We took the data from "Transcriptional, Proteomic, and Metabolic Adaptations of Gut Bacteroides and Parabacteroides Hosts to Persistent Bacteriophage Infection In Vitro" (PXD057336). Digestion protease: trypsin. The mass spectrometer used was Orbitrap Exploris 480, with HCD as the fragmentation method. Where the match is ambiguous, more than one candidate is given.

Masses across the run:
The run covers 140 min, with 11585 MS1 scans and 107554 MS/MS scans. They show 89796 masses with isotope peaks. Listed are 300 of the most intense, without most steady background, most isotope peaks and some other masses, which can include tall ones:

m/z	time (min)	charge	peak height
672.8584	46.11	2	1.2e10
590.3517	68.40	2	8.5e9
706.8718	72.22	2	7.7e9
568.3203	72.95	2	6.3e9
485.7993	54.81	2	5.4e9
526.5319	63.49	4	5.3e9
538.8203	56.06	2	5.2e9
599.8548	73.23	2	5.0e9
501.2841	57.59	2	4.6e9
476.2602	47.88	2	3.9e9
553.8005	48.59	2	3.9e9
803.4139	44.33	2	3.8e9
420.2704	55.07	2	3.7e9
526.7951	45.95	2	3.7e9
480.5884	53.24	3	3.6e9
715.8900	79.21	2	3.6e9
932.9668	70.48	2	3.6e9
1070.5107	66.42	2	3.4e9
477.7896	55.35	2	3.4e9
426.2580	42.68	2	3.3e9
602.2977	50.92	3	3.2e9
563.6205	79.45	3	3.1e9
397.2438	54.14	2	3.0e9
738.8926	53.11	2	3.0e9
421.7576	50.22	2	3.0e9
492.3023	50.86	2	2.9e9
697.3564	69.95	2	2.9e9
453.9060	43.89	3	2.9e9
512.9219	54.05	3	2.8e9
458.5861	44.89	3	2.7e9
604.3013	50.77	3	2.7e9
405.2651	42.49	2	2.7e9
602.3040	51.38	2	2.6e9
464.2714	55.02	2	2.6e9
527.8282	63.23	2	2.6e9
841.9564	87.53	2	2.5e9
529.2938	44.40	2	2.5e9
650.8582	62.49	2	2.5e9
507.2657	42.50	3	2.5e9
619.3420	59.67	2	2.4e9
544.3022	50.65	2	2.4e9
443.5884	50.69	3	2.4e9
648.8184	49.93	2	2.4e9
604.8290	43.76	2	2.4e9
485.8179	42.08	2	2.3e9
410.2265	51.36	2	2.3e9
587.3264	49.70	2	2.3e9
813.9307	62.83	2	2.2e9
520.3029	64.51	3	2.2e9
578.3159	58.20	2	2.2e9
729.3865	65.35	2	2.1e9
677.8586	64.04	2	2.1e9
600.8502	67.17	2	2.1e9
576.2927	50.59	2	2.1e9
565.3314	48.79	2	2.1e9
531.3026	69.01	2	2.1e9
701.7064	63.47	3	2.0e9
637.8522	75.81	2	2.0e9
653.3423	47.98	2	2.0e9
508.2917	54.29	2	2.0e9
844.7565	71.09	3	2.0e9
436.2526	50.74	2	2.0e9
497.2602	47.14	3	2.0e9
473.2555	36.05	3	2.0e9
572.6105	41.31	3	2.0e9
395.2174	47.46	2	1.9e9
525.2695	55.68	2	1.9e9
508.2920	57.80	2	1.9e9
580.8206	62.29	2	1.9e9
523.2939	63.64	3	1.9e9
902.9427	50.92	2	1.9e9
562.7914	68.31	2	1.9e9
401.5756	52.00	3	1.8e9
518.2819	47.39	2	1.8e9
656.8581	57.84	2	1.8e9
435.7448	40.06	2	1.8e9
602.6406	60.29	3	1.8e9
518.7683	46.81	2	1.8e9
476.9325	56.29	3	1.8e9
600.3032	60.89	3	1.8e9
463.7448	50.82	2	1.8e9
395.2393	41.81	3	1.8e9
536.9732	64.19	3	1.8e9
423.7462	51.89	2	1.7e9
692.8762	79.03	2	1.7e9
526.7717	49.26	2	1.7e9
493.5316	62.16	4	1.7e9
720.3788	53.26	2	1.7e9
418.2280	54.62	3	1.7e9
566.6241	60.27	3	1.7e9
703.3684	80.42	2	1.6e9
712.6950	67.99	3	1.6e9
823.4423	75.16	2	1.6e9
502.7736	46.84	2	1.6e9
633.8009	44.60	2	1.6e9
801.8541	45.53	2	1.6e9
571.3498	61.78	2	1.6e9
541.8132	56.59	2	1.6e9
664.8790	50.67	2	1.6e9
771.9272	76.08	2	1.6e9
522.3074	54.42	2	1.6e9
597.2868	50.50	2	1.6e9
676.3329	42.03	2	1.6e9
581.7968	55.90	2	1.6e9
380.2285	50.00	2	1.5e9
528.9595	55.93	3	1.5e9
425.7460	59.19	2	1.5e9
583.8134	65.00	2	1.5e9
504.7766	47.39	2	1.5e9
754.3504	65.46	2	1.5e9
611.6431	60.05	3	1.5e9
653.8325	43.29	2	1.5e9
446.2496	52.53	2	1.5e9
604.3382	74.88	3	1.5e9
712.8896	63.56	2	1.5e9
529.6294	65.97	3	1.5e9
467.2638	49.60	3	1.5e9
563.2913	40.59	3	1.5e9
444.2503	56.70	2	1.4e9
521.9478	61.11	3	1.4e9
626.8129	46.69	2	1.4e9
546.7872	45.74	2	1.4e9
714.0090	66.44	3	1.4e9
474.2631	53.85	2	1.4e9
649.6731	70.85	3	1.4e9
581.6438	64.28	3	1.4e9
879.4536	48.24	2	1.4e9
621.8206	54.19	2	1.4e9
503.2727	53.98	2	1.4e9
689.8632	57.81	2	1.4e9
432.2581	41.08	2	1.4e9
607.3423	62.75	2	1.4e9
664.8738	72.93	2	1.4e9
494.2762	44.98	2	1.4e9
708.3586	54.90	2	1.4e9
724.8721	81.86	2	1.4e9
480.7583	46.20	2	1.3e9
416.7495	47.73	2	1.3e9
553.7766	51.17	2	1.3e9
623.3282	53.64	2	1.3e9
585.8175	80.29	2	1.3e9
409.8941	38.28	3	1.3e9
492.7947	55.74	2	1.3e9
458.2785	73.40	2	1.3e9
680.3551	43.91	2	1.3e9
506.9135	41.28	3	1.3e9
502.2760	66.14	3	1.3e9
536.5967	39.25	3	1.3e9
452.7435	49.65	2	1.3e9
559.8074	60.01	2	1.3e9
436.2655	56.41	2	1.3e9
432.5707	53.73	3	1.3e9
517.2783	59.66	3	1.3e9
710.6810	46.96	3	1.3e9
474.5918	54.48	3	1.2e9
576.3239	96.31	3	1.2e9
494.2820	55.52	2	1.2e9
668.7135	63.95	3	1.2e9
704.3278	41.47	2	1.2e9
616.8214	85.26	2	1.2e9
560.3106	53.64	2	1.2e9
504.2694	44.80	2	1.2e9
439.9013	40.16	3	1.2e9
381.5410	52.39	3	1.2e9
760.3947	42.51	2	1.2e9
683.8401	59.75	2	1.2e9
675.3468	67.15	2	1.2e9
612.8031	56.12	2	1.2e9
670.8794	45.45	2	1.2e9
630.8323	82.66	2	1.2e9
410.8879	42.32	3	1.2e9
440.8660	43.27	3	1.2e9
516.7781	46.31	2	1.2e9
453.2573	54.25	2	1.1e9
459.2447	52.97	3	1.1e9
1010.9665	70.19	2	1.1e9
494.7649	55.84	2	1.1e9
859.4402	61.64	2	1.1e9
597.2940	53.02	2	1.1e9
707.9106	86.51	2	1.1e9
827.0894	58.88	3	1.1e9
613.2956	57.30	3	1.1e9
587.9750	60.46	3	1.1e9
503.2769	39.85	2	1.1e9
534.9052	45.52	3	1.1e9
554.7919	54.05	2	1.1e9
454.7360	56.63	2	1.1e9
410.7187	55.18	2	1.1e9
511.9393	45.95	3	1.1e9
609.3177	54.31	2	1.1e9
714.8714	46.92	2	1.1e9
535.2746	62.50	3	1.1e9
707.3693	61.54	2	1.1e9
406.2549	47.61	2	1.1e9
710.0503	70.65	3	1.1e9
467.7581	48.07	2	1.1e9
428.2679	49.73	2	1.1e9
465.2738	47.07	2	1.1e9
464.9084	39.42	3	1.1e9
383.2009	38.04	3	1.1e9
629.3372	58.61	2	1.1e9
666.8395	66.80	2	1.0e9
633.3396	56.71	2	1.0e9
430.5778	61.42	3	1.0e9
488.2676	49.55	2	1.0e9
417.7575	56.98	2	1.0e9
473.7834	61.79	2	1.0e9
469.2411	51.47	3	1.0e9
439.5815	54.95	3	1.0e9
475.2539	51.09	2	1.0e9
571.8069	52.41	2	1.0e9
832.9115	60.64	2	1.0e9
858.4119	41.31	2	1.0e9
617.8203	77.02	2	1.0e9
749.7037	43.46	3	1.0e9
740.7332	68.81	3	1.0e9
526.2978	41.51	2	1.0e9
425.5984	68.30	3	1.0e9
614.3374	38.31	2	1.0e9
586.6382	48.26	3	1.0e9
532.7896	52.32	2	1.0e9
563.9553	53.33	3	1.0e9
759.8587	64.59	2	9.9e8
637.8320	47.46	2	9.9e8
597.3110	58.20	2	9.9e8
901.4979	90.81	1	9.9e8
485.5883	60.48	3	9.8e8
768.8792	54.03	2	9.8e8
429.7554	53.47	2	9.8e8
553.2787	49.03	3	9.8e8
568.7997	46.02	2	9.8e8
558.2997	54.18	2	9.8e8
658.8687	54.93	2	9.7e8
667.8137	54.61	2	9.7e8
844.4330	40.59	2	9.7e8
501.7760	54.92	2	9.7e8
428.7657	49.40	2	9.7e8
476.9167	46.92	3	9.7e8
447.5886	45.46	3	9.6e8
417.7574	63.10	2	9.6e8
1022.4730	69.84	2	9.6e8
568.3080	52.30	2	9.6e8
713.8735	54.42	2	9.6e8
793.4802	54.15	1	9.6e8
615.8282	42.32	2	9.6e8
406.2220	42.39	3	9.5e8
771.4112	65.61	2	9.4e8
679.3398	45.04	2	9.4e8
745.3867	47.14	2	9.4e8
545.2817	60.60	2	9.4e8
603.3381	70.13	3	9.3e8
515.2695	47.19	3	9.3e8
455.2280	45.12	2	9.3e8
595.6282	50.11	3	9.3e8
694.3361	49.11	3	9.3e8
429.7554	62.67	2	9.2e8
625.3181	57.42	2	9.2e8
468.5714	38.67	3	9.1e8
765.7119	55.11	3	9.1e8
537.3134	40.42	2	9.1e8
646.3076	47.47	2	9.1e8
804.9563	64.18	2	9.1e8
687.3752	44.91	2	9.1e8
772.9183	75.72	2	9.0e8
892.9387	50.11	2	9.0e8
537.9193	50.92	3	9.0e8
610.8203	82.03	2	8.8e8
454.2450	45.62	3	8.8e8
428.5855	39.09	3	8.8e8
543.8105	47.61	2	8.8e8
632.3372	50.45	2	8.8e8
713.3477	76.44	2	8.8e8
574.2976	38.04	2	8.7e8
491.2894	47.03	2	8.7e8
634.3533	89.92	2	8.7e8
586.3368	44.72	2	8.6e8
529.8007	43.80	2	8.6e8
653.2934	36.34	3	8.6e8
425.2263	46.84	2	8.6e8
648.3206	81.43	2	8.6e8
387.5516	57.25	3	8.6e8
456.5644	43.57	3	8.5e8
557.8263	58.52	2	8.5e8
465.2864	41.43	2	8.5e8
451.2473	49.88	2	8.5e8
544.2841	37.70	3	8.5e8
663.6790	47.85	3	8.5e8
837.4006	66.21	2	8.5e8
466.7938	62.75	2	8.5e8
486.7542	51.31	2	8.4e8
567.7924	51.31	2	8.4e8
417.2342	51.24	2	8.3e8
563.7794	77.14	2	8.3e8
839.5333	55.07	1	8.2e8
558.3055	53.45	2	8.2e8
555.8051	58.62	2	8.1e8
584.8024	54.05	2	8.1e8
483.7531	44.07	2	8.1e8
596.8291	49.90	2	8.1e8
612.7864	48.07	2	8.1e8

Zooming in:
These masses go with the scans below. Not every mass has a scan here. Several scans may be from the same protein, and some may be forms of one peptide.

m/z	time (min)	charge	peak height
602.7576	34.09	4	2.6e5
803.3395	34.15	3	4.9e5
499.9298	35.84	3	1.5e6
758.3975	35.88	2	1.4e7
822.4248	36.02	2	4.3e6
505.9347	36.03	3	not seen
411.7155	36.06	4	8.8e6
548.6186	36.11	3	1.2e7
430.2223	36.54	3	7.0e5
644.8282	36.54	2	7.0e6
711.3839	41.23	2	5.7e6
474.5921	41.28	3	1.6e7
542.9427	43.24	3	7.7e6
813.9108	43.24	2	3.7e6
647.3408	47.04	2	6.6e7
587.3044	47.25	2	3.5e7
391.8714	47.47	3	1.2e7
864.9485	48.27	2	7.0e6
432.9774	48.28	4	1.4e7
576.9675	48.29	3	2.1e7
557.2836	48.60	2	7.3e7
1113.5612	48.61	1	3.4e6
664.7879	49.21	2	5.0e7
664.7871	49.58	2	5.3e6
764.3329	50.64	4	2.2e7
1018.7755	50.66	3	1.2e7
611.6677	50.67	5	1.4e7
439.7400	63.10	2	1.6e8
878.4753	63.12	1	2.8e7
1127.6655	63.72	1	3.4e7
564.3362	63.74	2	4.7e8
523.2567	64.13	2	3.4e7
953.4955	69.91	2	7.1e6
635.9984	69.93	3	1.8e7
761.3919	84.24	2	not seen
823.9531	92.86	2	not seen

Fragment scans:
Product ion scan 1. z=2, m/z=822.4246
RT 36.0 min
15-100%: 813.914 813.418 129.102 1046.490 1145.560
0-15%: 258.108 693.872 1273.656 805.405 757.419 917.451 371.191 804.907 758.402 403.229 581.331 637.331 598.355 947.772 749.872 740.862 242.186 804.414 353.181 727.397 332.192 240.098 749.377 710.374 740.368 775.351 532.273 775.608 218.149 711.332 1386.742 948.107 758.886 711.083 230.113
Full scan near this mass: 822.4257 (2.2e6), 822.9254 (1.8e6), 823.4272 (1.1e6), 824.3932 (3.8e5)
What it could be:
1. QEIKVEC[Carbamidomethyl]PKEANAK (99%)
Peak labels: 218.149 = y2, 332.192 = y3, 403.229 = y4, 532.273 = y5, 757.419 = y7, 917.451 = y8, 1046.490 = y9, 1145.560 = y10, 1273.656 = y11, 637.331 = y11^2, 1386.742 = y12, 693.872 = y12^2, 258.108 = b2, 371.191 = b3, 598.355 = b5, 727.397 = b6, 749.377 = b13^2, 129.102 = y1-H2O, 240.098 = b2-H2O, 353.181 = b3-H2O, 581.331 = b5-NH3, 710.374 = b6-NH3, 740.368 = b13-H2O^2, 740.862 = b13-NH3^2, 230.113 = a2, 813.418 = p-H2O^2, 813.914 = p-NH3^2, 242.186 = int. IK, 749.872 = b13^2 13C

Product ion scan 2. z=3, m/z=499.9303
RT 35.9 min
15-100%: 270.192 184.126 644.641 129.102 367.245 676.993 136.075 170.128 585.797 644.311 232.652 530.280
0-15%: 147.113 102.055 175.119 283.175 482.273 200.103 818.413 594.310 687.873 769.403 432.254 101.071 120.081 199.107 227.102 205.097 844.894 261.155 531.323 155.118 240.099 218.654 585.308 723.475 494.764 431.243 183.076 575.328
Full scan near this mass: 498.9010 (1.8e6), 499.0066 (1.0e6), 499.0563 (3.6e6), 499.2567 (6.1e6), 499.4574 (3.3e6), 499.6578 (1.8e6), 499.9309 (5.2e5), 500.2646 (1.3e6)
What it could be:
1. AGT[Dehydrated]VQAAVNESNKAR (35%)
2. anything else (65%)
Peak labels: 175.119 = y1, 575.328 = y5, 818.413 = y7, 494.764 = y9^2, 530.280 = y10^2, 594.310 = y11^2, 585.308 = y11-H2O^2, 585.797 = y11-NH3^2, 101.071 = a2, 102.055 = imm(E)

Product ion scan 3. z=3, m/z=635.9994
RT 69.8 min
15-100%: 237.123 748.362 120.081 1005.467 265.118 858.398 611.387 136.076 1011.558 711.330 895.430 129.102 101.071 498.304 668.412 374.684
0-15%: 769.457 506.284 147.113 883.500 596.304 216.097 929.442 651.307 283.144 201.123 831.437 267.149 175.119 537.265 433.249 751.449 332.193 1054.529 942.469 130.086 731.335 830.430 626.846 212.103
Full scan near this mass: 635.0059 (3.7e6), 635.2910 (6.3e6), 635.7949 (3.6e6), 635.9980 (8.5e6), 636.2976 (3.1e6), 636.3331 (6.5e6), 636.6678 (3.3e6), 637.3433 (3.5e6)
What it could be:
1. REVLLGTNQFPNFNEK (99%)
Peak labels: 147.113 = y1, 537.265 = y4, 651.307 = y5, 748.362 = y6, 374.684 = y6^2, 895.430 = y7, 498.304 = b4, 611.387 = b5, 668.412 = b6, 769.457 = b7, 883.500 = b8, 1011.558 = b9, 506.284 = b9^2, 129.102 = y1-H2O, 130.086 = y1-NH3, 731.335 = y6-NH3, 751.449 = b7-H2O, 433.249 = b8-H2O^2, 212.103 = int. PN, 216.097 = int. TN, 101.071 = imm(Q), 120.081 = imm(F)
Looks chimeric with: TYFFDTYNAK (2+), giving 265.118 = b2, 332.193 = y3, 596.304 = y5, 711.330 = y6, 858.398 = y7, 1005.467 = y8

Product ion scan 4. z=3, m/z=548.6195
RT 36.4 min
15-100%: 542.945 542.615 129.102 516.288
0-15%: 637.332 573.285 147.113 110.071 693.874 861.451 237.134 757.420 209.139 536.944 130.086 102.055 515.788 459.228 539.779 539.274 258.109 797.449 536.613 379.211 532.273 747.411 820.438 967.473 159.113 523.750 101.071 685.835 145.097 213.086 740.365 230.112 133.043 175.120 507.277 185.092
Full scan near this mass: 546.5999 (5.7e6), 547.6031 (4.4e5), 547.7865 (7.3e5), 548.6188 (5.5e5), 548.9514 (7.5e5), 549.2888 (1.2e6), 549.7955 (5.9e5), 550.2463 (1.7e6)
The same neutral mass as scan 1, at another charge and at about the same time. The peaks in common include that scan's b2, y5, y7, y11^2 and y12^2.
What it could be:
1. QEIKVEC[Carbamidomethyl]PKEANAK (99%)
Peak labels: 147.113 = y1, 532.273 = y5, 757.420 = y7, 379.211 = y7^2, 459.228 = y8^2, 523.750 = y9^2, 573.285 = y10^2, 637.332 = y11^2, 693.874 = y12^2, 258.109 = b2, 129.102 = y1-H2O, 130.086 = y1-NH3, 740.365 = b13-H2O^2, 101.071 = a1, 230.112 = a2, 542.615 = p-H2O^3, 542.945 = p-NH3^3, 102.055 = imm(E), 133.043 = imm(C(cam))

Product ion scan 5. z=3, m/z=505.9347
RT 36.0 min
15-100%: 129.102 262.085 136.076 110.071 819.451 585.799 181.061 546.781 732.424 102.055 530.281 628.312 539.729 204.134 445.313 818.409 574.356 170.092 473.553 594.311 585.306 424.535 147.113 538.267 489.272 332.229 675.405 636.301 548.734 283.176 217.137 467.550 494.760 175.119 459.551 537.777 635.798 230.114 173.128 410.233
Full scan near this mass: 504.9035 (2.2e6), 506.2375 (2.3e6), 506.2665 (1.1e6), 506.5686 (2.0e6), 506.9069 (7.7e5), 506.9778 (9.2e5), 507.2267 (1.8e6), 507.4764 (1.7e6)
What it could be:
1. AGTVQAAVNESNKAR (90%)
Peak labels: 175.119 = y1, 818.409 = y7, 494.760 = y9^2, 530.281 = y10^2, 594.311 = y11^2, 230.114 = b3, 585.306 = y11-H2O^2, 585.799 = y11-NH3^2, 102.055 = imm(E)

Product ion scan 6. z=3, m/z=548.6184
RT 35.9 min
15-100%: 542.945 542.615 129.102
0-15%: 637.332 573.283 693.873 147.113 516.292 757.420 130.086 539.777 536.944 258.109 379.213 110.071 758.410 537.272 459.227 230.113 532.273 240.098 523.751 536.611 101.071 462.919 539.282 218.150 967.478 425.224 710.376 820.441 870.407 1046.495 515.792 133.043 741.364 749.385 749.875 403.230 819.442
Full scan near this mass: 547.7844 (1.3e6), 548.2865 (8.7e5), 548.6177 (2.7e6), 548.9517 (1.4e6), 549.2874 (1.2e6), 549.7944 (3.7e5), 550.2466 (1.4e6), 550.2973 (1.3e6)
The same neutral mass as scan 1, at another charge and at about the same time. The peaks in common include that scan's b2, y2, y4, y5, y7, y9, y11^2 and y12^2.
What it could be:
1. QEIKVEC[Carbamidomethyl]PKEANAK (99%)
Peak labels: 147.113 = y1, 218.150 = y2, 403.230 = y4, 532.273 = y5, 757.420 = y7, 379.213 = y7^2, 459.227 = y8^2, 1046.495 = y9, 523.751 = y9^2, 573.283 = y10^2, 637.332 = y11^2, 425.224 = y11^3, 693.873 = y12^2, 462.919 = y12^3, 258.109 = b2, 129.102 = y1-H2O, 130.086 = y1-NH3, 749.875 = y13-NH3^2, 240.098 = b2-H2O, 710.376 = b6-NH3, 870.407 = b7-NH3, 101.071 = a1, 230.113 = a2, 542.615 = p-H2O^3, 542.945 = p-NH3^3, 133.043 = imm(C(cam))

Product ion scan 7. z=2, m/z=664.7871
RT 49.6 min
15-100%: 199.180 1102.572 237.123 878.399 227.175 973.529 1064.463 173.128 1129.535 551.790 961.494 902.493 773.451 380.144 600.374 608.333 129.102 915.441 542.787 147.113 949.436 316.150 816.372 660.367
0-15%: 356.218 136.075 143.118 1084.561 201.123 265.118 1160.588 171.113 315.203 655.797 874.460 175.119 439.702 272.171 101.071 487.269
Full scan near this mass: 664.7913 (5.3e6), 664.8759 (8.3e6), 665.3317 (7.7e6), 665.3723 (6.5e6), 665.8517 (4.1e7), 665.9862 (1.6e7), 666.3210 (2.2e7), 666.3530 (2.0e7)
What it could be:
1. TYDAPNEFSER (90%)
Peak labels: 175.119 = y1, 878.399 = y7, 439.702 = y7^2, 949.436 = y8, 1064.463 = y9, 265.118 = b2, 380.144 = b3, 237.123 = a2, 136.075 = imm(Y)
Looks chimeric with: TVDVVDEAGEPAK (2+), giving 147.113 = y1, 201.123 = b2, 315.203 = y3, 316.150 = b3, 816.372 = y8, 915.441 = y9, 1129.535 = y11

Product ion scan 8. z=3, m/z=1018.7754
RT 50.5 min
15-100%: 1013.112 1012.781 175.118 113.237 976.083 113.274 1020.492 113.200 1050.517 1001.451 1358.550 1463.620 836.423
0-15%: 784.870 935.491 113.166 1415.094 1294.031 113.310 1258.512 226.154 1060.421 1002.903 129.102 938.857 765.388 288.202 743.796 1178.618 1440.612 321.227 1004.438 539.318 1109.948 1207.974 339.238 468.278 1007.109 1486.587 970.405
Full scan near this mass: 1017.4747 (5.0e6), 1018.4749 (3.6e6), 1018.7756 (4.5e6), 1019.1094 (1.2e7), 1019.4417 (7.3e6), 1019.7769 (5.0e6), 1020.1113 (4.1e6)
What it could be:
1. KPLEATC[Carbamidomethyl]C[Carbamidomethyl]C[Carbamidomethyl]GGHDTC[Carbamidomethyl]EKDVATLNFDR (99%)
Peak labels: 175.118 = y1, 765.388 = y6, 836.423 = y7, 935.491 = y8, 1050.517 = y9, 1178.618 = y10, 784.870 = y13^2, 1207.974 = y20^2, 1258.512 = y21^2, 1294.031 = y22^2, 1358.550 = y23^2, 1415.094 = y24^2, 1463.620 = y25^2, 976.083 = y25^3, 226.154 = b2, 339.238 = b3, 468.278 = b4, 539.318 = b5, 1486.587 = b13, 743.796 = b13^2, 938.857 = b16^2, 1002.903 = b17^2, 1060.421 = b18^2, 1109.948 = b19^2, 1440.612 = b25^2, 321.227 = b3-H2O, 1012.781 = p-H2O^3, 1013.112 = p-NH3^3

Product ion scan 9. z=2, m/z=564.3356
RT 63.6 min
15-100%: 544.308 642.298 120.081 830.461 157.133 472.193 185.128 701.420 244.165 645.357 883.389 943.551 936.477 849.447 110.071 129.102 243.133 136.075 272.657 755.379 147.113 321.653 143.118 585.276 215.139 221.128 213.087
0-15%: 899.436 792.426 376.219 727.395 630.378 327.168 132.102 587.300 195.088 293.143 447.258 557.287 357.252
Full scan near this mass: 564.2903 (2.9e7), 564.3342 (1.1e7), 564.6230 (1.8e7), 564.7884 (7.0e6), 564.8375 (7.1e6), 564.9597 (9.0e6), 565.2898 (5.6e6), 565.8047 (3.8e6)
What it could be:
1. ALIEATTALPK (99%)
Peak labels: 147.113 = y1, 244.165 = y2, 357.252 = y3, 630.378 = y6, 701.420 = y7, 830.461 = y8, 943.551 = y9, 185.128 = b2, 129.102 = y1-H2O, 157.133 = a2
Looks chimeric with: HGYNIGLSGFTPAGTAK (3+), giving 195.088 = b2, 376.219 = y4, 447.258 = y5, 472.193 = b4, 544.308 = y6, 585.276 = b5, 642.298 = b6, 645.357 = y7, 755.379 = b7, 792.426 = y8, 849.447 = y9, 899.436 = b9, 936.477 = y10

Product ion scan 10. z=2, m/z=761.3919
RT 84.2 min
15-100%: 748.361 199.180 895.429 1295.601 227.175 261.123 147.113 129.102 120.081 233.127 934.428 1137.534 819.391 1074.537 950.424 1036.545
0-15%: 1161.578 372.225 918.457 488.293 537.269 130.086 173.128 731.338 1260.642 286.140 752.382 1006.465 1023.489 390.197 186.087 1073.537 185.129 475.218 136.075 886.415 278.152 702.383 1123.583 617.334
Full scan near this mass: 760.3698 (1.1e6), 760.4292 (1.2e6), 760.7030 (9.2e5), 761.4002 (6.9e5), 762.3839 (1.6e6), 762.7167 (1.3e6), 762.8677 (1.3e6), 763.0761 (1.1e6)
Relative to scan 3, the neutral mass is about 384.21 Da lighter. Shared peaks include that scan's y1, y4, y6 and y7. Shifted by that mass: that scan's b5 to 227.175 (b2 here).
What it could be:
1. LLGTNQFPNFNEK (99%)
Peak labels: 147.113 = y1, 390.197 = y3, 537.269 = y4, 748.361 = y6, 895.429 = y7, 1023.489 = y8, 1137.534 = y9, 1295.601 = y11, 227.175 = b2, 129.102 = y1-H2O, 130.086 = y1-NH3, 731.338 = y6-NH3, 1006.465 = y8-NH3, 199.180 = a2, 752.382 = p-H2O^2, 120.081 = imm(F)

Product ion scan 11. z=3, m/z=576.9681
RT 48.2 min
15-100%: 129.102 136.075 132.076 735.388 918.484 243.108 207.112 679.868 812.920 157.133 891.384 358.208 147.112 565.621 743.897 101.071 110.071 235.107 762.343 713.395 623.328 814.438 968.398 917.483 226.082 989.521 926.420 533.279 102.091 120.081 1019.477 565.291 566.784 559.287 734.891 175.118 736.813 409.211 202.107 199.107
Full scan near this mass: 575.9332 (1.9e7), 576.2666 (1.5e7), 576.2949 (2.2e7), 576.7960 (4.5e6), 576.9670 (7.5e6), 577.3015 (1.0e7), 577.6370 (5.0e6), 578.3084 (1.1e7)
What it could be:
1. NQQLLLKEESHFDK (99%)
Peak labels: 147.112 = y1, 409.211 = y3, 762.343 = y6, 891.384 = y7, 1019.477 = y8, 566.784 = y9^2, 623.328 = y10^2, 679.868 = y11^2, 743.897 = y12^2, 243.108 = b2, 129.102 = y1-H2O, 734.891 = y12-H2O^2, 735.388 = y12-NH3^2, 226.082 = b2-NH3, 101.071 = imm(Q), 110.071 = imm(H), 120.081 = imm(F)

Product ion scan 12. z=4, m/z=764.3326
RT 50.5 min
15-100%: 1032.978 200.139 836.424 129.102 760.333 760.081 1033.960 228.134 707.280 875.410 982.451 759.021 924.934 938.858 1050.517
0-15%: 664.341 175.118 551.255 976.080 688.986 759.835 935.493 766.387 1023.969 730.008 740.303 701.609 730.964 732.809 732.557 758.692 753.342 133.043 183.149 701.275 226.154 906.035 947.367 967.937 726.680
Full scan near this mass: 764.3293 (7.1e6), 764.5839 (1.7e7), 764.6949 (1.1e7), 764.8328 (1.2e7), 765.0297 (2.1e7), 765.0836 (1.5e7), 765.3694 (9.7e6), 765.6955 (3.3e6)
Same neutral mass as scan 8, at another charge and at about the same time. Recurring here: that scan's b2, b16^2, y1, y7, y8, y9 and y25^3.
What it could be:
1. KPLEATC[Carbamidomethyl]C[Carbamidomethyl]C[Carbamidomethyl]GGHDTC[Carbamidomethyl]EKDVATLNFDR (90%)
Peak labels: 175.118 = y1, 551.255 = y4, 664.341 = y5, 836.424 = y7, 935.493 = y8, 1050.517 = y9, 967.937 = y17^2, 906.035 = y23^3, 976.080 = y25^3, 226.154 = b2, 938.858 = b16^2, 707.280 = b18^3, 740.303 = b19^3, 759.835 = p-H2O^4, 760.081 = p-NH3^4, 133.043 = imm(C(cam)), 760.333 = p-NH3^4 13C

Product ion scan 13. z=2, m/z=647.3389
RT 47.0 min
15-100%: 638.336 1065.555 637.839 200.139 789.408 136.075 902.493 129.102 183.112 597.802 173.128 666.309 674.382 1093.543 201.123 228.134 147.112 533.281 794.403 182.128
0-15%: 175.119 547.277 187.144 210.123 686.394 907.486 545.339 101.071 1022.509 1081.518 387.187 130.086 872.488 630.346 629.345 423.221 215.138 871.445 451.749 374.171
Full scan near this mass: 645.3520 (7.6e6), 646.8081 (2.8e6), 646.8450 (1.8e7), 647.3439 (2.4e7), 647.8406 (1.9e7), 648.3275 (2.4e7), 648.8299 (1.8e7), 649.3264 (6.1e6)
What it could be:
1. VTADLKGADFEK (99%)
Peak labels: 147.112 = y1, 423.221 = y3, 666.309 = y6, 794.403 = y7, 907.486 = y8, 1022.509 = y9, 1093.543 = y10, 547.277 = y10^2, 597.802 = y11^2, 201.123 = b2, 387.187 = b4, 871.445 = b9, 129.102 = y1-H2O, 130.086 = y1-NH3, 183.112 = b2-H2O, 173.128 = a2, 638.336 = p-H2O^2
Looks chimeric with: QVYLDEKIER (2+), giving 175.119 = y1, 228.134 = b2, 545.339 = y4, 674.382 = y5, 789.408 = y6, 902.493 = y7, 1065.555 = y8

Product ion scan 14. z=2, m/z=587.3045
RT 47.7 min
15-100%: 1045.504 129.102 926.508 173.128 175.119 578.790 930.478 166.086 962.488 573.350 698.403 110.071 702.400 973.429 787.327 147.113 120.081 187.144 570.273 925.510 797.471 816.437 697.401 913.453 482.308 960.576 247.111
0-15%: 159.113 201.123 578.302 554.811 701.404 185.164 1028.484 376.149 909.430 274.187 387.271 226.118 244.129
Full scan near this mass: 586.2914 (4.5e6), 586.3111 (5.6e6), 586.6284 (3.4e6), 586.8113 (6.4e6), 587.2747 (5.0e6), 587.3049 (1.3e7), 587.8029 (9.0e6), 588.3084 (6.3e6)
What it could be:
1. KDNNEWLVR (99%)
Peak labels: 175.119 = y1, 274.187 = y2, 387.271 = y3, 573.350 = y4, 816.437 = y6, 930.478 = y7, 1045.504 = y8, 244.129 = b2, 913.453 = y7-NH3, 1028.484 = y8-NH3, 226.118 = b2-H2O, 578.302 = p-H2O^2, 578.790 = p-NH3^2

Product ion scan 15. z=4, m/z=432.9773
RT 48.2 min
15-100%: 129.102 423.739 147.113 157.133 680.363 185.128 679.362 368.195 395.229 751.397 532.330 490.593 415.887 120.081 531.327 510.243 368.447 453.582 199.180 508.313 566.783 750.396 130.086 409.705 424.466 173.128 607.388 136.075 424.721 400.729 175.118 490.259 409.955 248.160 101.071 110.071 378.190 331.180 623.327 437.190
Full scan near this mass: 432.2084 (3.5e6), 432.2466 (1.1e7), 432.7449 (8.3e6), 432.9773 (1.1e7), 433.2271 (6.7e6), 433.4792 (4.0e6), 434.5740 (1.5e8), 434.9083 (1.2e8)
Same neutral mass as scan 11, in a different charge state and at about the same time. The peaks in common include that scan's y1, y9^2 and y10^2.
What it could be:
1. NQQLLLKEESHFDK (90%)
Peak labels: 147.113 = y1, 510.243 = y8^2, 566.783 = y9^2, 378.190 = y9^3, 623.327 = y10^2, 415.887 = y10^3, 453.582 = y11^3, 129.102 = y1-H2O, 130.086 = y1-NH3, 437.190 = y7-H2O^2, 101.071 = imm(Q), 110.071 = imm(H), 120.081 = imm(F)

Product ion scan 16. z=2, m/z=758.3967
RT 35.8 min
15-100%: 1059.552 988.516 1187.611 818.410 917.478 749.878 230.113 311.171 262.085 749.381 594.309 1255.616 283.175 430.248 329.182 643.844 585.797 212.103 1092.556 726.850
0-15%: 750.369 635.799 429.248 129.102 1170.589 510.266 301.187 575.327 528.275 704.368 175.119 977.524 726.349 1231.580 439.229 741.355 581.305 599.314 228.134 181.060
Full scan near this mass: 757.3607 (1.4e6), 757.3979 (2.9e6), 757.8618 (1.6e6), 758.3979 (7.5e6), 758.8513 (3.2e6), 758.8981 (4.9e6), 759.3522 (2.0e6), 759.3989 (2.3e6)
Same neutral mass as scan 5, at another charge and at about the same time. Recurring here: that scan's b3, y1, y7 and y11^2.
What it could be:
1. AGTVQAAVNESNKAR (99%)
Peak labels: 175.119 = y1, 575.327 = y5, 704.368 = y6, 818.410 = y7, 917.478 = y8, 988.516 = y9, 1059.552 = y10, 1187.611 = y11, 594.309 = y11^2, 643.844 = y12^2, 230.113 = b3, 329.182 = b4, 528.275 = b6, 599.314 = b7, 1170.589 = y11-NH3, 585.797 = y11-NH3^2, 212.103 = b3-H2O, 311.171 = b4-H2O, 439.229 = b5-H2O, 510.266 = b6-H2O, 581.305 = b7-H2O, 301.187 = a4, 749.878 = p-NH3^2, 228.134 = int. VQ

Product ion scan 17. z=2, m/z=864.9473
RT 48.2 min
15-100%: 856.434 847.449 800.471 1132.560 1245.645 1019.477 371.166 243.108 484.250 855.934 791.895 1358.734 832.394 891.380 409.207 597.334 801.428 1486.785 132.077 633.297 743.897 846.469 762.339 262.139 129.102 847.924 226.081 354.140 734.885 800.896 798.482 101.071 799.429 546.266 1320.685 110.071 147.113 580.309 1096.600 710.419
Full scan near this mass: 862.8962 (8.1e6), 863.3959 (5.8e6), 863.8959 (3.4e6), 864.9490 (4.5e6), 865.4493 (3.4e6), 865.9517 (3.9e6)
The same neutral mass as scan 11, in a different charge state and at about the same time. Shared peaks include scan 11's b2, y1, y3, y6, y7, y8 and y12^2.
What it could be:
1. NQQLLLKEESHFDK (99%)
Peak labels: 147.113 = y1, 262.139 = y2, 409.207 = y3, 546.266 = y4, 633.297 = y5, 762.339 = y6, 891.380 = y7, 1019.477 = y8, 1132.560 = y9, 1245.645 = y10, 1358.734 = y11, 1486.785 = y12, 743.897 = y12^2, 243.108 = b2, 371.166 = b3, 484.250 = b4, 597.334 = b5, 710.419 = b6, 1096.600 = b9, 1320.685 = b11, 791.895 = b13^2, 129.102 = y1-H2O, 734.885 = y12-H2O^2, 226.081 = b2-NH3, 354.140 = b3-NH3, 580.309 = b5-NH3, 855.934 = p-H2O^2, 856.434 = p-NH3^2, 101.071 = imm(Q), 110.071 = imm(H)

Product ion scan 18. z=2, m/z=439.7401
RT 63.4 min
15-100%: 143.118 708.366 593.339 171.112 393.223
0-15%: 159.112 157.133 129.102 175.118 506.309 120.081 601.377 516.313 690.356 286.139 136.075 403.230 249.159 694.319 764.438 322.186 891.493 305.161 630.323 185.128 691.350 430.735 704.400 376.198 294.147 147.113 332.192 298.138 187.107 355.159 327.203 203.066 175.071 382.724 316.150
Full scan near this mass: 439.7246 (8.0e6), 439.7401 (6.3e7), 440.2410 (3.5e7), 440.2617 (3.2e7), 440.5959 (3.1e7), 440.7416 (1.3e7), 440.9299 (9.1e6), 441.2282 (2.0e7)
What it could be:
1. GIDSLAFR (99%)
Peak labels: 175.118 = y1, 322.186 = y2, 393.223 = y3, 506.309 = y4, 593.339 = y5, 708.366 = y6, 171.112 = b2, 286.139 = b3, 305.161 = y2-NH3, 376.198 = y3-NH3, 690.356 = y6-H2O, 355.159 = b4-H2O, 143.118 = a2, 430.735 = p-H2O^2, 157.133 = int. LA-CO, 175.071 = int. DS-CO, 185.128 = int. LA, 203.066 = int. DS, 298.138 = int. IDS-H2O, 316.150 = int. IDS, 120.081 = imm(F)
Looks chimeric with: SVLKEFVLANAK (3+), giving 147.113 = y1, 187.107 = b2, 332.192 = y3, 403.230 = y4, 516.313 = y5, 704.400 = b6, 891.493 = y8

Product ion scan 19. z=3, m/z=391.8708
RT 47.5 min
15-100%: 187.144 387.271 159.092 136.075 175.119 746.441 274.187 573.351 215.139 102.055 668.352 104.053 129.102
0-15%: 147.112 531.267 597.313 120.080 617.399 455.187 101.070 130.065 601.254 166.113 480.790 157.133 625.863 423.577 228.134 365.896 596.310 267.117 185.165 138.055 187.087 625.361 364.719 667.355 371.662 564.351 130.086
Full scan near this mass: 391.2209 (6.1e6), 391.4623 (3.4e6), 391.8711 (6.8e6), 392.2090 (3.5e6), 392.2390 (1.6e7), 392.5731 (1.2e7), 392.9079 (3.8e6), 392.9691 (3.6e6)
The same neutral mass as scan 14, in a different charge state and at about the same time. The peaks in common include scan 14's y1, y2, y3 and y4.
What it could be:
1. KDNNEWLVR (99%)
Peak labels: 175.119 = y1, 274.187 = y2, 387.271 = y3, 573.351 = y4, 601.254 = b5, 455.187 = b4-NH3, 102.055 = imm(E), 159.092 = imm(W)

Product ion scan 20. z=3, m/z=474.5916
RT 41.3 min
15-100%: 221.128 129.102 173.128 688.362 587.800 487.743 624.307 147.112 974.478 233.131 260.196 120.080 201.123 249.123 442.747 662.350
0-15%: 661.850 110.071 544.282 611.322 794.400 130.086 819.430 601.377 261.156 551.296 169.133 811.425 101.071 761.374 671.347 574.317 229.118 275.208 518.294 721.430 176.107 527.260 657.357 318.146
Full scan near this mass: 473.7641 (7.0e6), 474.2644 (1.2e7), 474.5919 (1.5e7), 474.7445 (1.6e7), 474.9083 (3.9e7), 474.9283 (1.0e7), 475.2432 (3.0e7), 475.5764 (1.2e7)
Relative to scan 13, the neutral mass is about 128.09 Da heavier. The peaks in common include scan 13's b2 and y1. Moved by the same mass, divided by the ion's charge: scan 13's y6 to 794.400 (y7 here), y10^2 to 611.322 (y11^2 here), y11^2 to 661.850 (y12^2 here).
What it could be:
1. VTADLKGADFEKK (99%)
Peak labels: 147.112 = y1, 275.208 = y2, 794.400 = y7, 518.294 = y9^2, 611.322 = y11^2, 661.850 = y12^2, 201.123 = b2, 129.102 = y1-H2O, 130.086 = y1-NH3, 173.128 = a2, 120.080 = imm(F)
Looks chimeric with: TFSIGGVHPHENK (3+), giving 249.123 = b2, 261.156 = y2, 527.260 = y4, 624.307 = y5, 662.350 = b7, 974.478 = y9

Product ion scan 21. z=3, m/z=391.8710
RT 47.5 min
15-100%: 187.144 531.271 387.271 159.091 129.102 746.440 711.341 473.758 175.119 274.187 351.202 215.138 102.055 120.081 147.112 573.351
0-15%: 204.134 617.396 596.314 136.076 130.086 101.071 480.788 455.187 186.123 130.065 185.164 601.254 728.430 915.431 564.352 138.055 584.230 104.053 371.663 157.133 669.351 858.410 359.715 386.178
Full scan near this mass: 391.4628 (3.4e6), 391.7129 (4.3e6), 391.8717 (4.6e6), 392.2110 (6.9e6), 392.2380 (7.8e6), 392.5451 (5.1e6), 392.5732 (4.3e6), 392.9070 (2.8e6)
The same precursor as scan 19 and at about the same time. Recurring here: scan 19's b5, y1, y2, y3 and y4.
What it could be:
1. KDNNEWLVR (99%)
Peak labels: 175.119 = y1, 274.187 = y2, 387.271 = y3, 573.351 = y4, 601.254 = b5, 455.187 = b4-NH3, 584.230 = b5-NH3, 102.055 = imm(E), 159.091 = imm(W)

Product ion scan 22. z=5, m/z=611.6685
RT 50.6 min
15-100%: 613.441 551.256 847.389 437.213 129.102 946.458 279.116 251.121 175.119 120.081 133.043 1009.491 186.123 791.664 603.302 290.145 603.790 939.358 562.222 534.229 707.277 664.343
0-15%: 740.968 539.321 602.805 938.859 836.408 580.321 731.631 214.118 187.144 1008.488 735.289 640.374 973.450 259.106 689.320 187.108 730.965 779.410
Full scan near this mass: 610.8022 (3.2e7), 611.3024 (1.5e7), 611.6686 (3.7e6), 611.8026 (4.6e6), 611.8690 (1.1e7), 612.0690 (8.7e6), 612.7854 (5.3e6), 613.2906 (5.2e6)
Same neutral mass as scan 8, in a different charge state and at about the same time. Recurring here: that scan's b5, b16^2 and y1.
What it could be:
1. KPLEATC[Carbamidomethyl]C[Carbamidomethyl]C[Carbamidomethyl]GGHDTC[Carbamidomethyl]EKDVATLNFDR (90%)
Peak labels: 175.119 = y1, 290.145 = y2, 437.213 = y3, 551.256 = y4, 664.343 = y5, 539.321 = b5, 640.374 = b6, 938.859 = b16^2, 707.277 = b18^3, 534.229 = y4-NH3, 735.289 = b13-NH3^2, 120.081 = imm(F), 133.043 = imm(C(cam)), 939.358 = b16^2 13C

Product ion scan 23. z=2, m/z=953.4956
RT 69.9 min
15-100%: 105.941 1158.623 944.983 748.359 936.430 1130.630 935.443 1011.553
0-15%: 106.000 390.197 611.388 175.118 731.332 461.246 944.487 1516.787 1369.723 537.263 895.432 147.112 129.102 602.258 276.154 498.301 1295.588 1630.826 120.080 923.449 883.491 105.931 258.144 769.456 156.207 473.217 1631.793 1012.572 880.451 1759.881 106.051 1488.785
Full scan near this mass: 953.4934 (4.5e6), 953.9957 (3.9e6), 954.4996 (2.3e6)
The same neutral mass as scan 3, at another charge and at about the same time. Shared peaks include that scan's b5, b7, b8, b9, y1, y4, y6 and y7.
What it could be:
1. REVLLGTNQFPNFNEK (99%)
Peak labels: 147.112 = y1, 276.154 = y2, 390.197 = y3, 537.263 = y4, 748.359 = y6, 895.432 = y7, 1295.588 = y11, 498.301 = b4, 611.388 = b5, 769.456 = b7, 883.491 = b8, 1011.553 = b9, 1158.623 = b10, 1369.723 = b12, 1516.787 = b13, 1630.826 = b14, 1759.881 = b15, 880.451 = b15^2, 129.102 = y1-H2O, 258.144 = y2-H2O, 731.332 = y6-NH3, 1130.630 = a10, 1488.785 = a13, 944.487 = p-H2O^2, 944.983 = p-NH3^2, 602.258 = int. PNFNE, 120.080 = imm(F)

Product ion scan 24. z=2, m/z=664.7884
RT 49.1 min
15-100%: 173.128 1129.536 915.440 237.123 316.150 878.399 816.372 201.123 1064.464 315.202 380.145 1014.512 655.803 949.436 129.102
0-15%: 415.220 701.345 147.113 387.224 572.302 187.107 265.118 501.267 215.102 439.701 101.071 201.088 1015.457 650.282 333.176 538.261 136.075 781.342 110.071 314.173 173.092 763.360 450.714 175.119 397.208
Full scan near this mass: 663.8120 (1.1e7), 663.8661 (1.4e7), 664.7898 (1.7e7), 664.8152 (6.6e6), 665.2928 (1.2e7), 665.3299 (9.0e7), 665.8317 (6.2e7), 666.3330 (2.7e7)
Same precursor as scan 7 and at about the same time. The peaks in common include that scan's b2, b3, y1, y7, y7^2, y8 and y9.
What it could be:
1. TYDAPNEFSER (99%)
Peak labels: 175.119 = y1, 538.261 = y4, 781.342 = y6, 878.399 = y7, 439.701 = y7^2, 949.436 = y8, 1064.464 = y9, 265.118 = b2, 380.145 = b3, 650.282 = y5-NH3, 237.123 = a2, 136.075 = imm(Y)
Looks chimeric with: TVDVVDEAGEPAK (2+), giving 147.113 = y1, 201.123 = b2, 315.202 = y3, 316.150 = b3, 415.220 = b4, 501.267 = y5, 572.302 = y6, 701.345 = y7, 816.372 = y8, 915.440 = y9, 1014.512 = y10, 1015.457 = b10, 1129.536 = y11

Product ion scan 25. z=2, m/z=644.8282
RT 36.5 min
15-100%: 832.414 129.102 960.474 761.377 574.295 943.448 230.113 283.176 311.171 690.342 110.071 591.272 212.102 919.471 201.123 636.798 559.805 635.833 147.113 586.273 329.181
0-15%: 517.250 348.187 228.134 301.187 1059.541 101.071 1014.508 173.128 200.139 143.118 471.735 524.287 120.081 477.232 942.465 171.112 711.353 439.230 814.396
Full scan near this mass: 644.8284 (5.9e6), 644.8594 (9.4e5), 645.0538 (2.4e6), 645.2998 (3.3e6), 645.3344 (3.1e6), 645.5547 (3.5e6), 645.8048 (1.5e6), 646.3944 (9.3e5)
Against scan 16, this peptide measures about 227.14 Da lighter. Shared peaks include scan 16's b3 and b4. Shifted by that mass: scan 16's y5 to 348.187 (y3 here), y6 to 477.232 (y4 here), y7 to 591.272 (y5 here), y8 to 690.342 (y6 here), y9 to 761.377 (y7 here).
What it could be:
1. AGTVQAAVNESNK (99%)
Peak labels: 147.113 = y1, 348.187 = y3, 477.232 = y4, 591.272 = y5, 690.342 = y6, 761.377 = y7, 832.414 = y8, 960.474 = y9, 1059.541 = y10, 230.113 = b3, 329.181 = b4, 129.102 = y1-H2O, 942.465 = y9-H2O, 943.448 = y9-NH3, 471.735 = y9-H2O^2, 212.102 = b3-H2O, 311.171 = b4-H2O, 439.230 = b5-H2O, 101.071 = a2, 301.187 = a4, 143.118 = int. AV-CO, 171.112 = int. AV, 173.128 = int. TV-CO, 200.139 = int. VQ-CO, 201.123 = int. TV, 228.134 = int. VQ

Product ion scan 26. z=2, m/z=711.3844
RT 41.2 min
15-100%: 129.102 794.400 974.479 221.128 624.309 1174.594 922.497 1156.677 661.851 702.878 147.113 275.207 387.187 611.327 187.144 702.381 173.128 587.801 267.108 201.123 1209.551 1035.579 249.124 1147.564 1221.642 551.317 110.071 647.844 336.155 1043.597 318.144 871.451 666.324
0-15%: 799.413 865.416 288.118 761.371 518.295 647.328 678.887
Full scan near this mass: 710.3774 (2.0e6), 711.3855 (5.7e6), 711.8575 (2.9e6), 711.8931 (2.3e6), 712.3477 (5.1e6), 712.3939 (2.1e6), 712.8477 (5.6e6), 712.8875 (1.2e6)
Same neutral mass as scan 20, at another charge and at about the same time. Shared peaks include scan 20's b2, y1, y2, y7, y9^2, y11^2 and y12^2.
What it could be:
1. VTADLKGADFEKK (99%)
Peak labels: 147.113 = y1, 275.207 = y2, 551.317 = y4, 794.400 = y7, 922.497 = y8, 1035.579 = y9, 518.295 = y9^2, 1221.642 = y11, 611.327 = y11^2, 661.851 = y12^2, 201.123 = b2, 387.187 = b4, 871.451 = b9, 1147.564 = b11, 129.102 = y1-H2O, 173.128 = a2, 702.381 = p-H2O^2, 702.878 = p-NH3^2, 288.118 = int. TAD
Looks chimeric with: TFSIGGVHPHENK (2+), giving 249.124 = b2, 336.155 = b3, 624.309 = y5, 761.371 = y6, 799.413 = b8, 974.479 = y9, 1174.594 = y11

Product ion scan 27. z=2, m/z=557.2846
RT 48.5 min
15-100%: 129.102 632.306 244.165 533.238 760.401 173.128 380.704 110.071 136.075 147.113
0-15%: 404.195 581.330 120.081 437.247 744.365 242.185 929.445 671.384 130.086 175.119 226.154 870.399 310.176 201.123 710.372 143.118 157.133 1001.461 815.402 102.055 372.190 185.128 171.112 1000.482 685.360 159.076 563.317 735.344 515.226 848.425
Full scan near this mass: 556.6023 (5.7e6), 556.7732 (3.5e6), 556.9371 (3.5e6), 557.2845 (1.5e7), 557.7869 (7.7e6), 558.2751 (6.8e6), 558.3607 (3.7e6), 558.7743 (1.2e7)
What it could be:
1. [Gln->pyro-Glu]-QEIKVEC[Carbamidomethyl]PK (99%)
Peak labels: 147.113 = y1, 244.165 = y2, 404.195 = y3, 533.238 = y4, 632.306 = y5, 760.401 = y6, 380.704 = y6^2, 437.247 = y7^2, 581.330 = b5, 710.372 = b6, 870.399 = b7, 129.102 = y1-H2O, 130.086 = y1-NH3, 226.154 = y2-H2O, 515.226 = y4-H2O, 372.190 = y6-NH3^2, 563.317 = b5-H2O, 242.185 = int. IK, 102.055 = imm(E)

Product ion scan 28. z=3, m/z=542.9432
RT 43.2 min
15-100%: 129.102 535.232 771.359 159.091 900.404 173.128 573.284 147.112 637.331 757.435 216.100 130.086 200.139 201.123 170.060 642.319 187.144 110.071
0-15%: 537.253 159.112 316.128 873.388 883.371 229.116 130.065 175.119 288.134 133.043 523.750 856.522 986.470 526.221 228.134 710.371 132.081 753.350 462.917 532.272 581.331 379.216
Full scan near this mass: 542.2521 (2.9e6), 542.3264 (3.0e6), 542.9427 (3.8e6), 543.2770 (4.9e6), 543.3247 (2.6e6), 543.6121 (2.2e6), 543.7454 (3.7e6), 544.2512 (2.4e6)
Against scan 6, the neutral mass is about 17.03 Da lighter. The peaks in common include scan 6's y1, y5, y7^2, y9^2, y10^2, y11^2 and y12^3.
What it could be:
1. [Gln->pyro-Glu]-QEIKVEC[Carbamidomethyl]PKEANAK (99%)
Peak labels: 147.112 = y1, 532.272 = y5, 379.216 = y7^2, 523.750 = y9^2, 573.284 = y10^2, 637.331 = y11^2, 462.917 = y12^3, 581.331 = b5, 710.371 = b6, 129.102 = y1-H2O, 130.086 = y1-NH3, 200.139 = y2-H2O, 201.123 = y2-NH3, 133.043 = imm(C(cam))

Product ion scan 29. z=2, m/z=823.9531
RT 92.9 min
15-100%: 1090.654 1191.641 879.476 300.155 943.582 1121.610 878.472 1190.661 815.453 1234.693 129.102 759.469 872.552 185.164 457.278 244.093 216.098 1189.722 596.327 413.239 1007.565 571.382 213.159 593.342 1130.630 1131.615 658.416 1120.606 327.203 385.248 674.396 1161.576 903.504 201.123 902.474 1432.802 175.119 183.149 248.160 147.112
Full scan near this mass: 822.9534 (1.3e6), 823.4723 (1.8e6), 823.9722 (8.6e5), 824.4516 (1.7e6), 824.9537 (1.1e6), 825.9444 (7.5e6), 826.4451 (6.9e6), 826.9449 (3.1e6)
What it could be:
1. ALDILN[Deamidated]KGIDSLAFR (65%)
2. anything else (35%)
Peak labels: 175.119 = y1, 593.342 = y5, 878.472 = y8, 1121.610 = y10, 1234.693 = y11, 674.396 = y12^2, 300.155 = b3, 413.239 = b4, 385.248 = a4, 815.453 = p-NH3^2

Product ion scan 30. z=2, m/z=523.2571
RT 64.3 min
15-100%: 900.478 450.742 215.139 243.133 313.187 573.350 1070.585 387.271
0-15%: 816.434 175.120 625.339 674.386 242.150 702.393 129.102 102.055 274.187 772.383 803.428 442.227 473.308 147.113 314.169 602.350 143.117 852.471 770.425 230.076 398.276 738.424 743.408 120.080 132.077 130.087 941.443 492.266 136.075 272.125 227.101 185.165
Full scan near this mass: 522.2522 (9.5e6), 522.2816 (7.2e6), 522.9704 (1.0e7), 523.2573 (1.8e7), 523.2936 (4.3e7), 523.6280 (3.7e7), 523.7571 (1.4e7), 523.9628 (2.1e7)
Against scan 19, the neutral mass is about 128.09 Da lighter. Shared peaks include scan 19's y1, y2, y3 and y4.
What it could be:
1. DNNEWLVR (99%)
Peak labels: 175.120 = y1, 274.187 = y2, 387.271 = y3, 573.350 = y4, 702.393 = y5, 816.434 = y6, 230.076 = b2, 102.055 = imm(E)
Looks chimeric with: LEAAIGIPEEELRK (3+), giving 147.113 = y1, 243.133 = b2, 314.169 = b3, 674.386 = y5, 803.428 = y6, 900.478 = y7, 1070.585 = y9

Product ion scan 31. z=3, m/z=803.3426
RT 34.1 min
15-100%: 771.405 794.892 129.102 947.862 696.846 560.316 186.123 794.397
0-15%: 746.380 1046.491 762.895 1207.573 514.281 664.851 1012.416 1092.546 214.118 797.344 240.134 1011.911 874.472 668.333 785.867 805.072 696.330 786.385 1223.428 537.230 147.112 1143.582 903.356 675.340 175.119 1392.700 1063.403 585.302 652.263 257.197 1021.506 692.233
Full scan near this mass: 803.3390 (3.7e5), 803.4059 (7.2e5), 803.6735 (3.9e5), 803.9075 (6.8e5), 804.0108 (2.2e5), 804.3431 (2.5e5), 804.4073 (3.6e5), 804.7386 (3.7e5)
What it could be:
1. AGEKKPLEATC[Carbamidomethyl]C[Carbamidomethyl]C[Carbamidomethyl]GGHDTC[Carbamidomethyl]EK (90%)
Peak labels: 147.112 = y1, 537.230 = y4, 652.263 = y5, 903.356 = y8, 1063.403 = y9, 1223.428 = y10, 692.233 = y11^2, 947.862 = y16^2, 1011.911 = y17^2, 129.102 = y1-H2O, 797.344 = p-H2O^3, 1012.416 = y17^2 13C
Looks chimeric with: NVGKDAM[Oxidation]KADGTINR (2+), giving 175.119 = y1, 214.118 = b2, 560.316 = y5, 585.302 = b6, 675.340 = y6, 746.380 = y7, 874.472 = y8, 1021.506 = y9, 1046.491 = b10, 1092.546 = y10, 1207.573 = y11, 1392.700 = y13

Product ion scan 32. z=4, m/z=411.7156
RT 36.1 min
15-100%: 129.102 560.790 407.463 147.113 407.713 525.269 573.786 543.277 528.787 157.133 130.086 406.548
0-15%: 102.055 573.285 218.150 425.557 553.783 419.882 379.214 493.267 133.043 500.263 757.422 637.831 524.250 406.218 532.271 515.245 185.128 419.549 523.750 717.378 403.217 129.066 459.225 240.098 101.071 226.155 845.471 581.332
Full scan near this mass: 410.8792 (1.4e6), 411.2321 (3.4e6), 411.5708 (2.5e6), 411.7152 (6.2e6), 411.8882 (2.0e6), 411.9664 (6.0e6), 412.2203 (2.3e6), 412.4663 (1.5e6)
Same neutral mass as scan 6, in a different charge state and at about the same time. Recurring here: scan 6's y1, y2, y5, y7, y7^2, y8^2, y9^2 and y10^2.
What it could be:
1. QEIKVEC[Carbamidomethyl]PKEANAK (99%)
Peak labels: 147.113 = y1, 218.150 = y2, 532.271 = y5, 757.422 = y7, 379.214 = y7^2, 459.225 = y8^2, 523.750 = y9^2, 573.285 = y10^2, 129.102 = y1-H2O, 130.086 = y1-NH3, 515.245 = y5-NH3, 240.098 = b2-H2O, 581.332 = b5-NH3, 101.071 = a1, 407.463 = p-NH3^4, 102.055 = imm(E), 133.043 = imm(C(cam)), 407.713 = p-NH3^4 13C, 524.250 = y9^2 13C

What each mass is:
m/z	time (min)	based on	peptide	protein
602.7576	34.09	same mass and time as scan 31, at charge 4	AGEKKPLEATC[Carbamidomethyl]C[Carbamidomethyl]C[Carbamidomethyl]GGHDTC[Carbamidomethyl]EK	mutA
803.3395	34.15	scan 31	AGEKKPLEATC[Carbamidomethyl]C[Carbamidomethyl]C[Carbamidomethyl]GGHDTC[Carbamidomethyl]EK	mutA
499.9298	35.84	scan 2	AGT[Dehydrated]VQAAVNESNKAR (only a guess)	mutA, if the peptide is right
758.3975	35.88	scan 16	AGTVQAAVNESNKAR	mutA
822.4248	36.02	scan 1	QEIKVEC[Carbamidomethyl]PKEANAK	mutA
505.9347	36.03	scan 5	AGTVQAAVNESNKAR	mutA
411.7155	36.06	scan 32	QEIKVEC[Carbamidomethyl]PKEANAK	mutA
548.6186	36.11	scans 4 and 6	QEIKVEC[Carbamidomethyl]PKEANAK	mutA
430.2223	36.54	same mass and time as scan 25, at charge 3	AGTVQAAVNESNK	mutA
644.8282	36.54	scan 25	AGTVQAAVNESNK	mutA
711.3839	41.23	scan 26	VTADLKGADFEKK	mutA
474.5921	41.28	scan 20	VTADLKGADFEKK	mutA
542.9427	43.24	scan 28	[Gln->pyro-Glu]-QEIKVEC[Carbamidomethyl]PKEANAK	mutA
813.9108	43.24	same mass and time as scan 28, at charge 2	[Gln->pyro-Glu]-QEIKVEC[Carbamidomethyl]PKEANAK	mutA
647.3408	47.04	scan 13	VTADLKGADFEK	mutA
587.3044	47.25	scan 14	KDNNEWLVR	mutA
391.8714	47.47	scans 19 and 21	KDNNEWLVR	mutA
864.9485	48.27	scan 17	NQQLLLKEESHFDK	mutA
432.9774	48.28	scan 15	NQQLLLKEESHFDK	mutA
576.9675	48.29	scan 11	NQQLLLKEESHFDK	mutA
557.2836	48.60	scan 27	[Gln->pyro-Glu]-QEIKVEC[Carbamidomethyl]PK	mutA
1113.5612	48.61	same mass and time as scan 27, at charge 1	[Gln->pyro-Glu]-QEIKVEC[Carbamidomethyl]PK	mutA
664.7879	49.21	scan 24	TYDAPNEFSER	mutA
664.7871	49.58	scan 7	TYDAPNEFSER	mutA
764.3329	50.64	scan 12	KPLEATC[Carbamidomethyl]C[Carbamidomethyl]C[Carbamidomethyl]GGHDTC[Carbamidomethyl]EKDVATLNFDR	mutA
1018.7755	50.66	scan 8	KPLEATC[Carbamidomethyl]C[Carbamidomethyl]C[Carbamidomethyl]GGHDTC[Carbamidomethyl]EKDVATLNFDR	mutA
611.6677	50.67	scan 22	KPLEATC[Carbamidomethyl]C[Carbamidomethyl]C[Carbamidomethyl]GGHDTC[Carbamidomethyl]EKDVATLNFDR	mutA
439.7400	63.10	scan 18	GIDSLAFR	mutA
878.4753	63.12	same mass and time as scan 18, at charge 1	GIDSLAFR	mutA
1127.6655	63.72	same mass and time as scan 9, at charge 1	ALIEATTALPK	mutA
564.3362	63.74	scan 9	ALIEATTALPK	mutA
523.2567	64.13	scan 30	DNNEWLVR	mutA
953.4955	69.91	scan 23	REVLLGTNQFPNFNEK	mutA
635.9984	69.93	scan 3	REVLLGTNQFPNFNEK	mutA
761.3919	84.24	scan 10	LLGTNQFPNFNEK	mutA
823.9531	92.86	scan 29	ALDILN[Deamidated]KGIDSLAFR (uncertain)	mutA, if the peptide is right

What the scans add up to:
- Scans 1, 3, 4, 5, 6, 7, 8, 9, 10, 11, 12, 13, 14, 15, 16, 17, 18, 19, 20, 21, 22, 23, 24, 25, 26, 27, 28, 30, 31 and 32: 16 peptides of Methylmalonyl-CoA mutase small subunit (mutA, A0A3E4I5M0, Bacteroides intestinalis). These scans cover residues 24-36, 77-99, 107-114, 197-207, 344-354, 358-371, 412-426 and 434-479 of its 619 residues. Scans 2 and 29 may belong here too.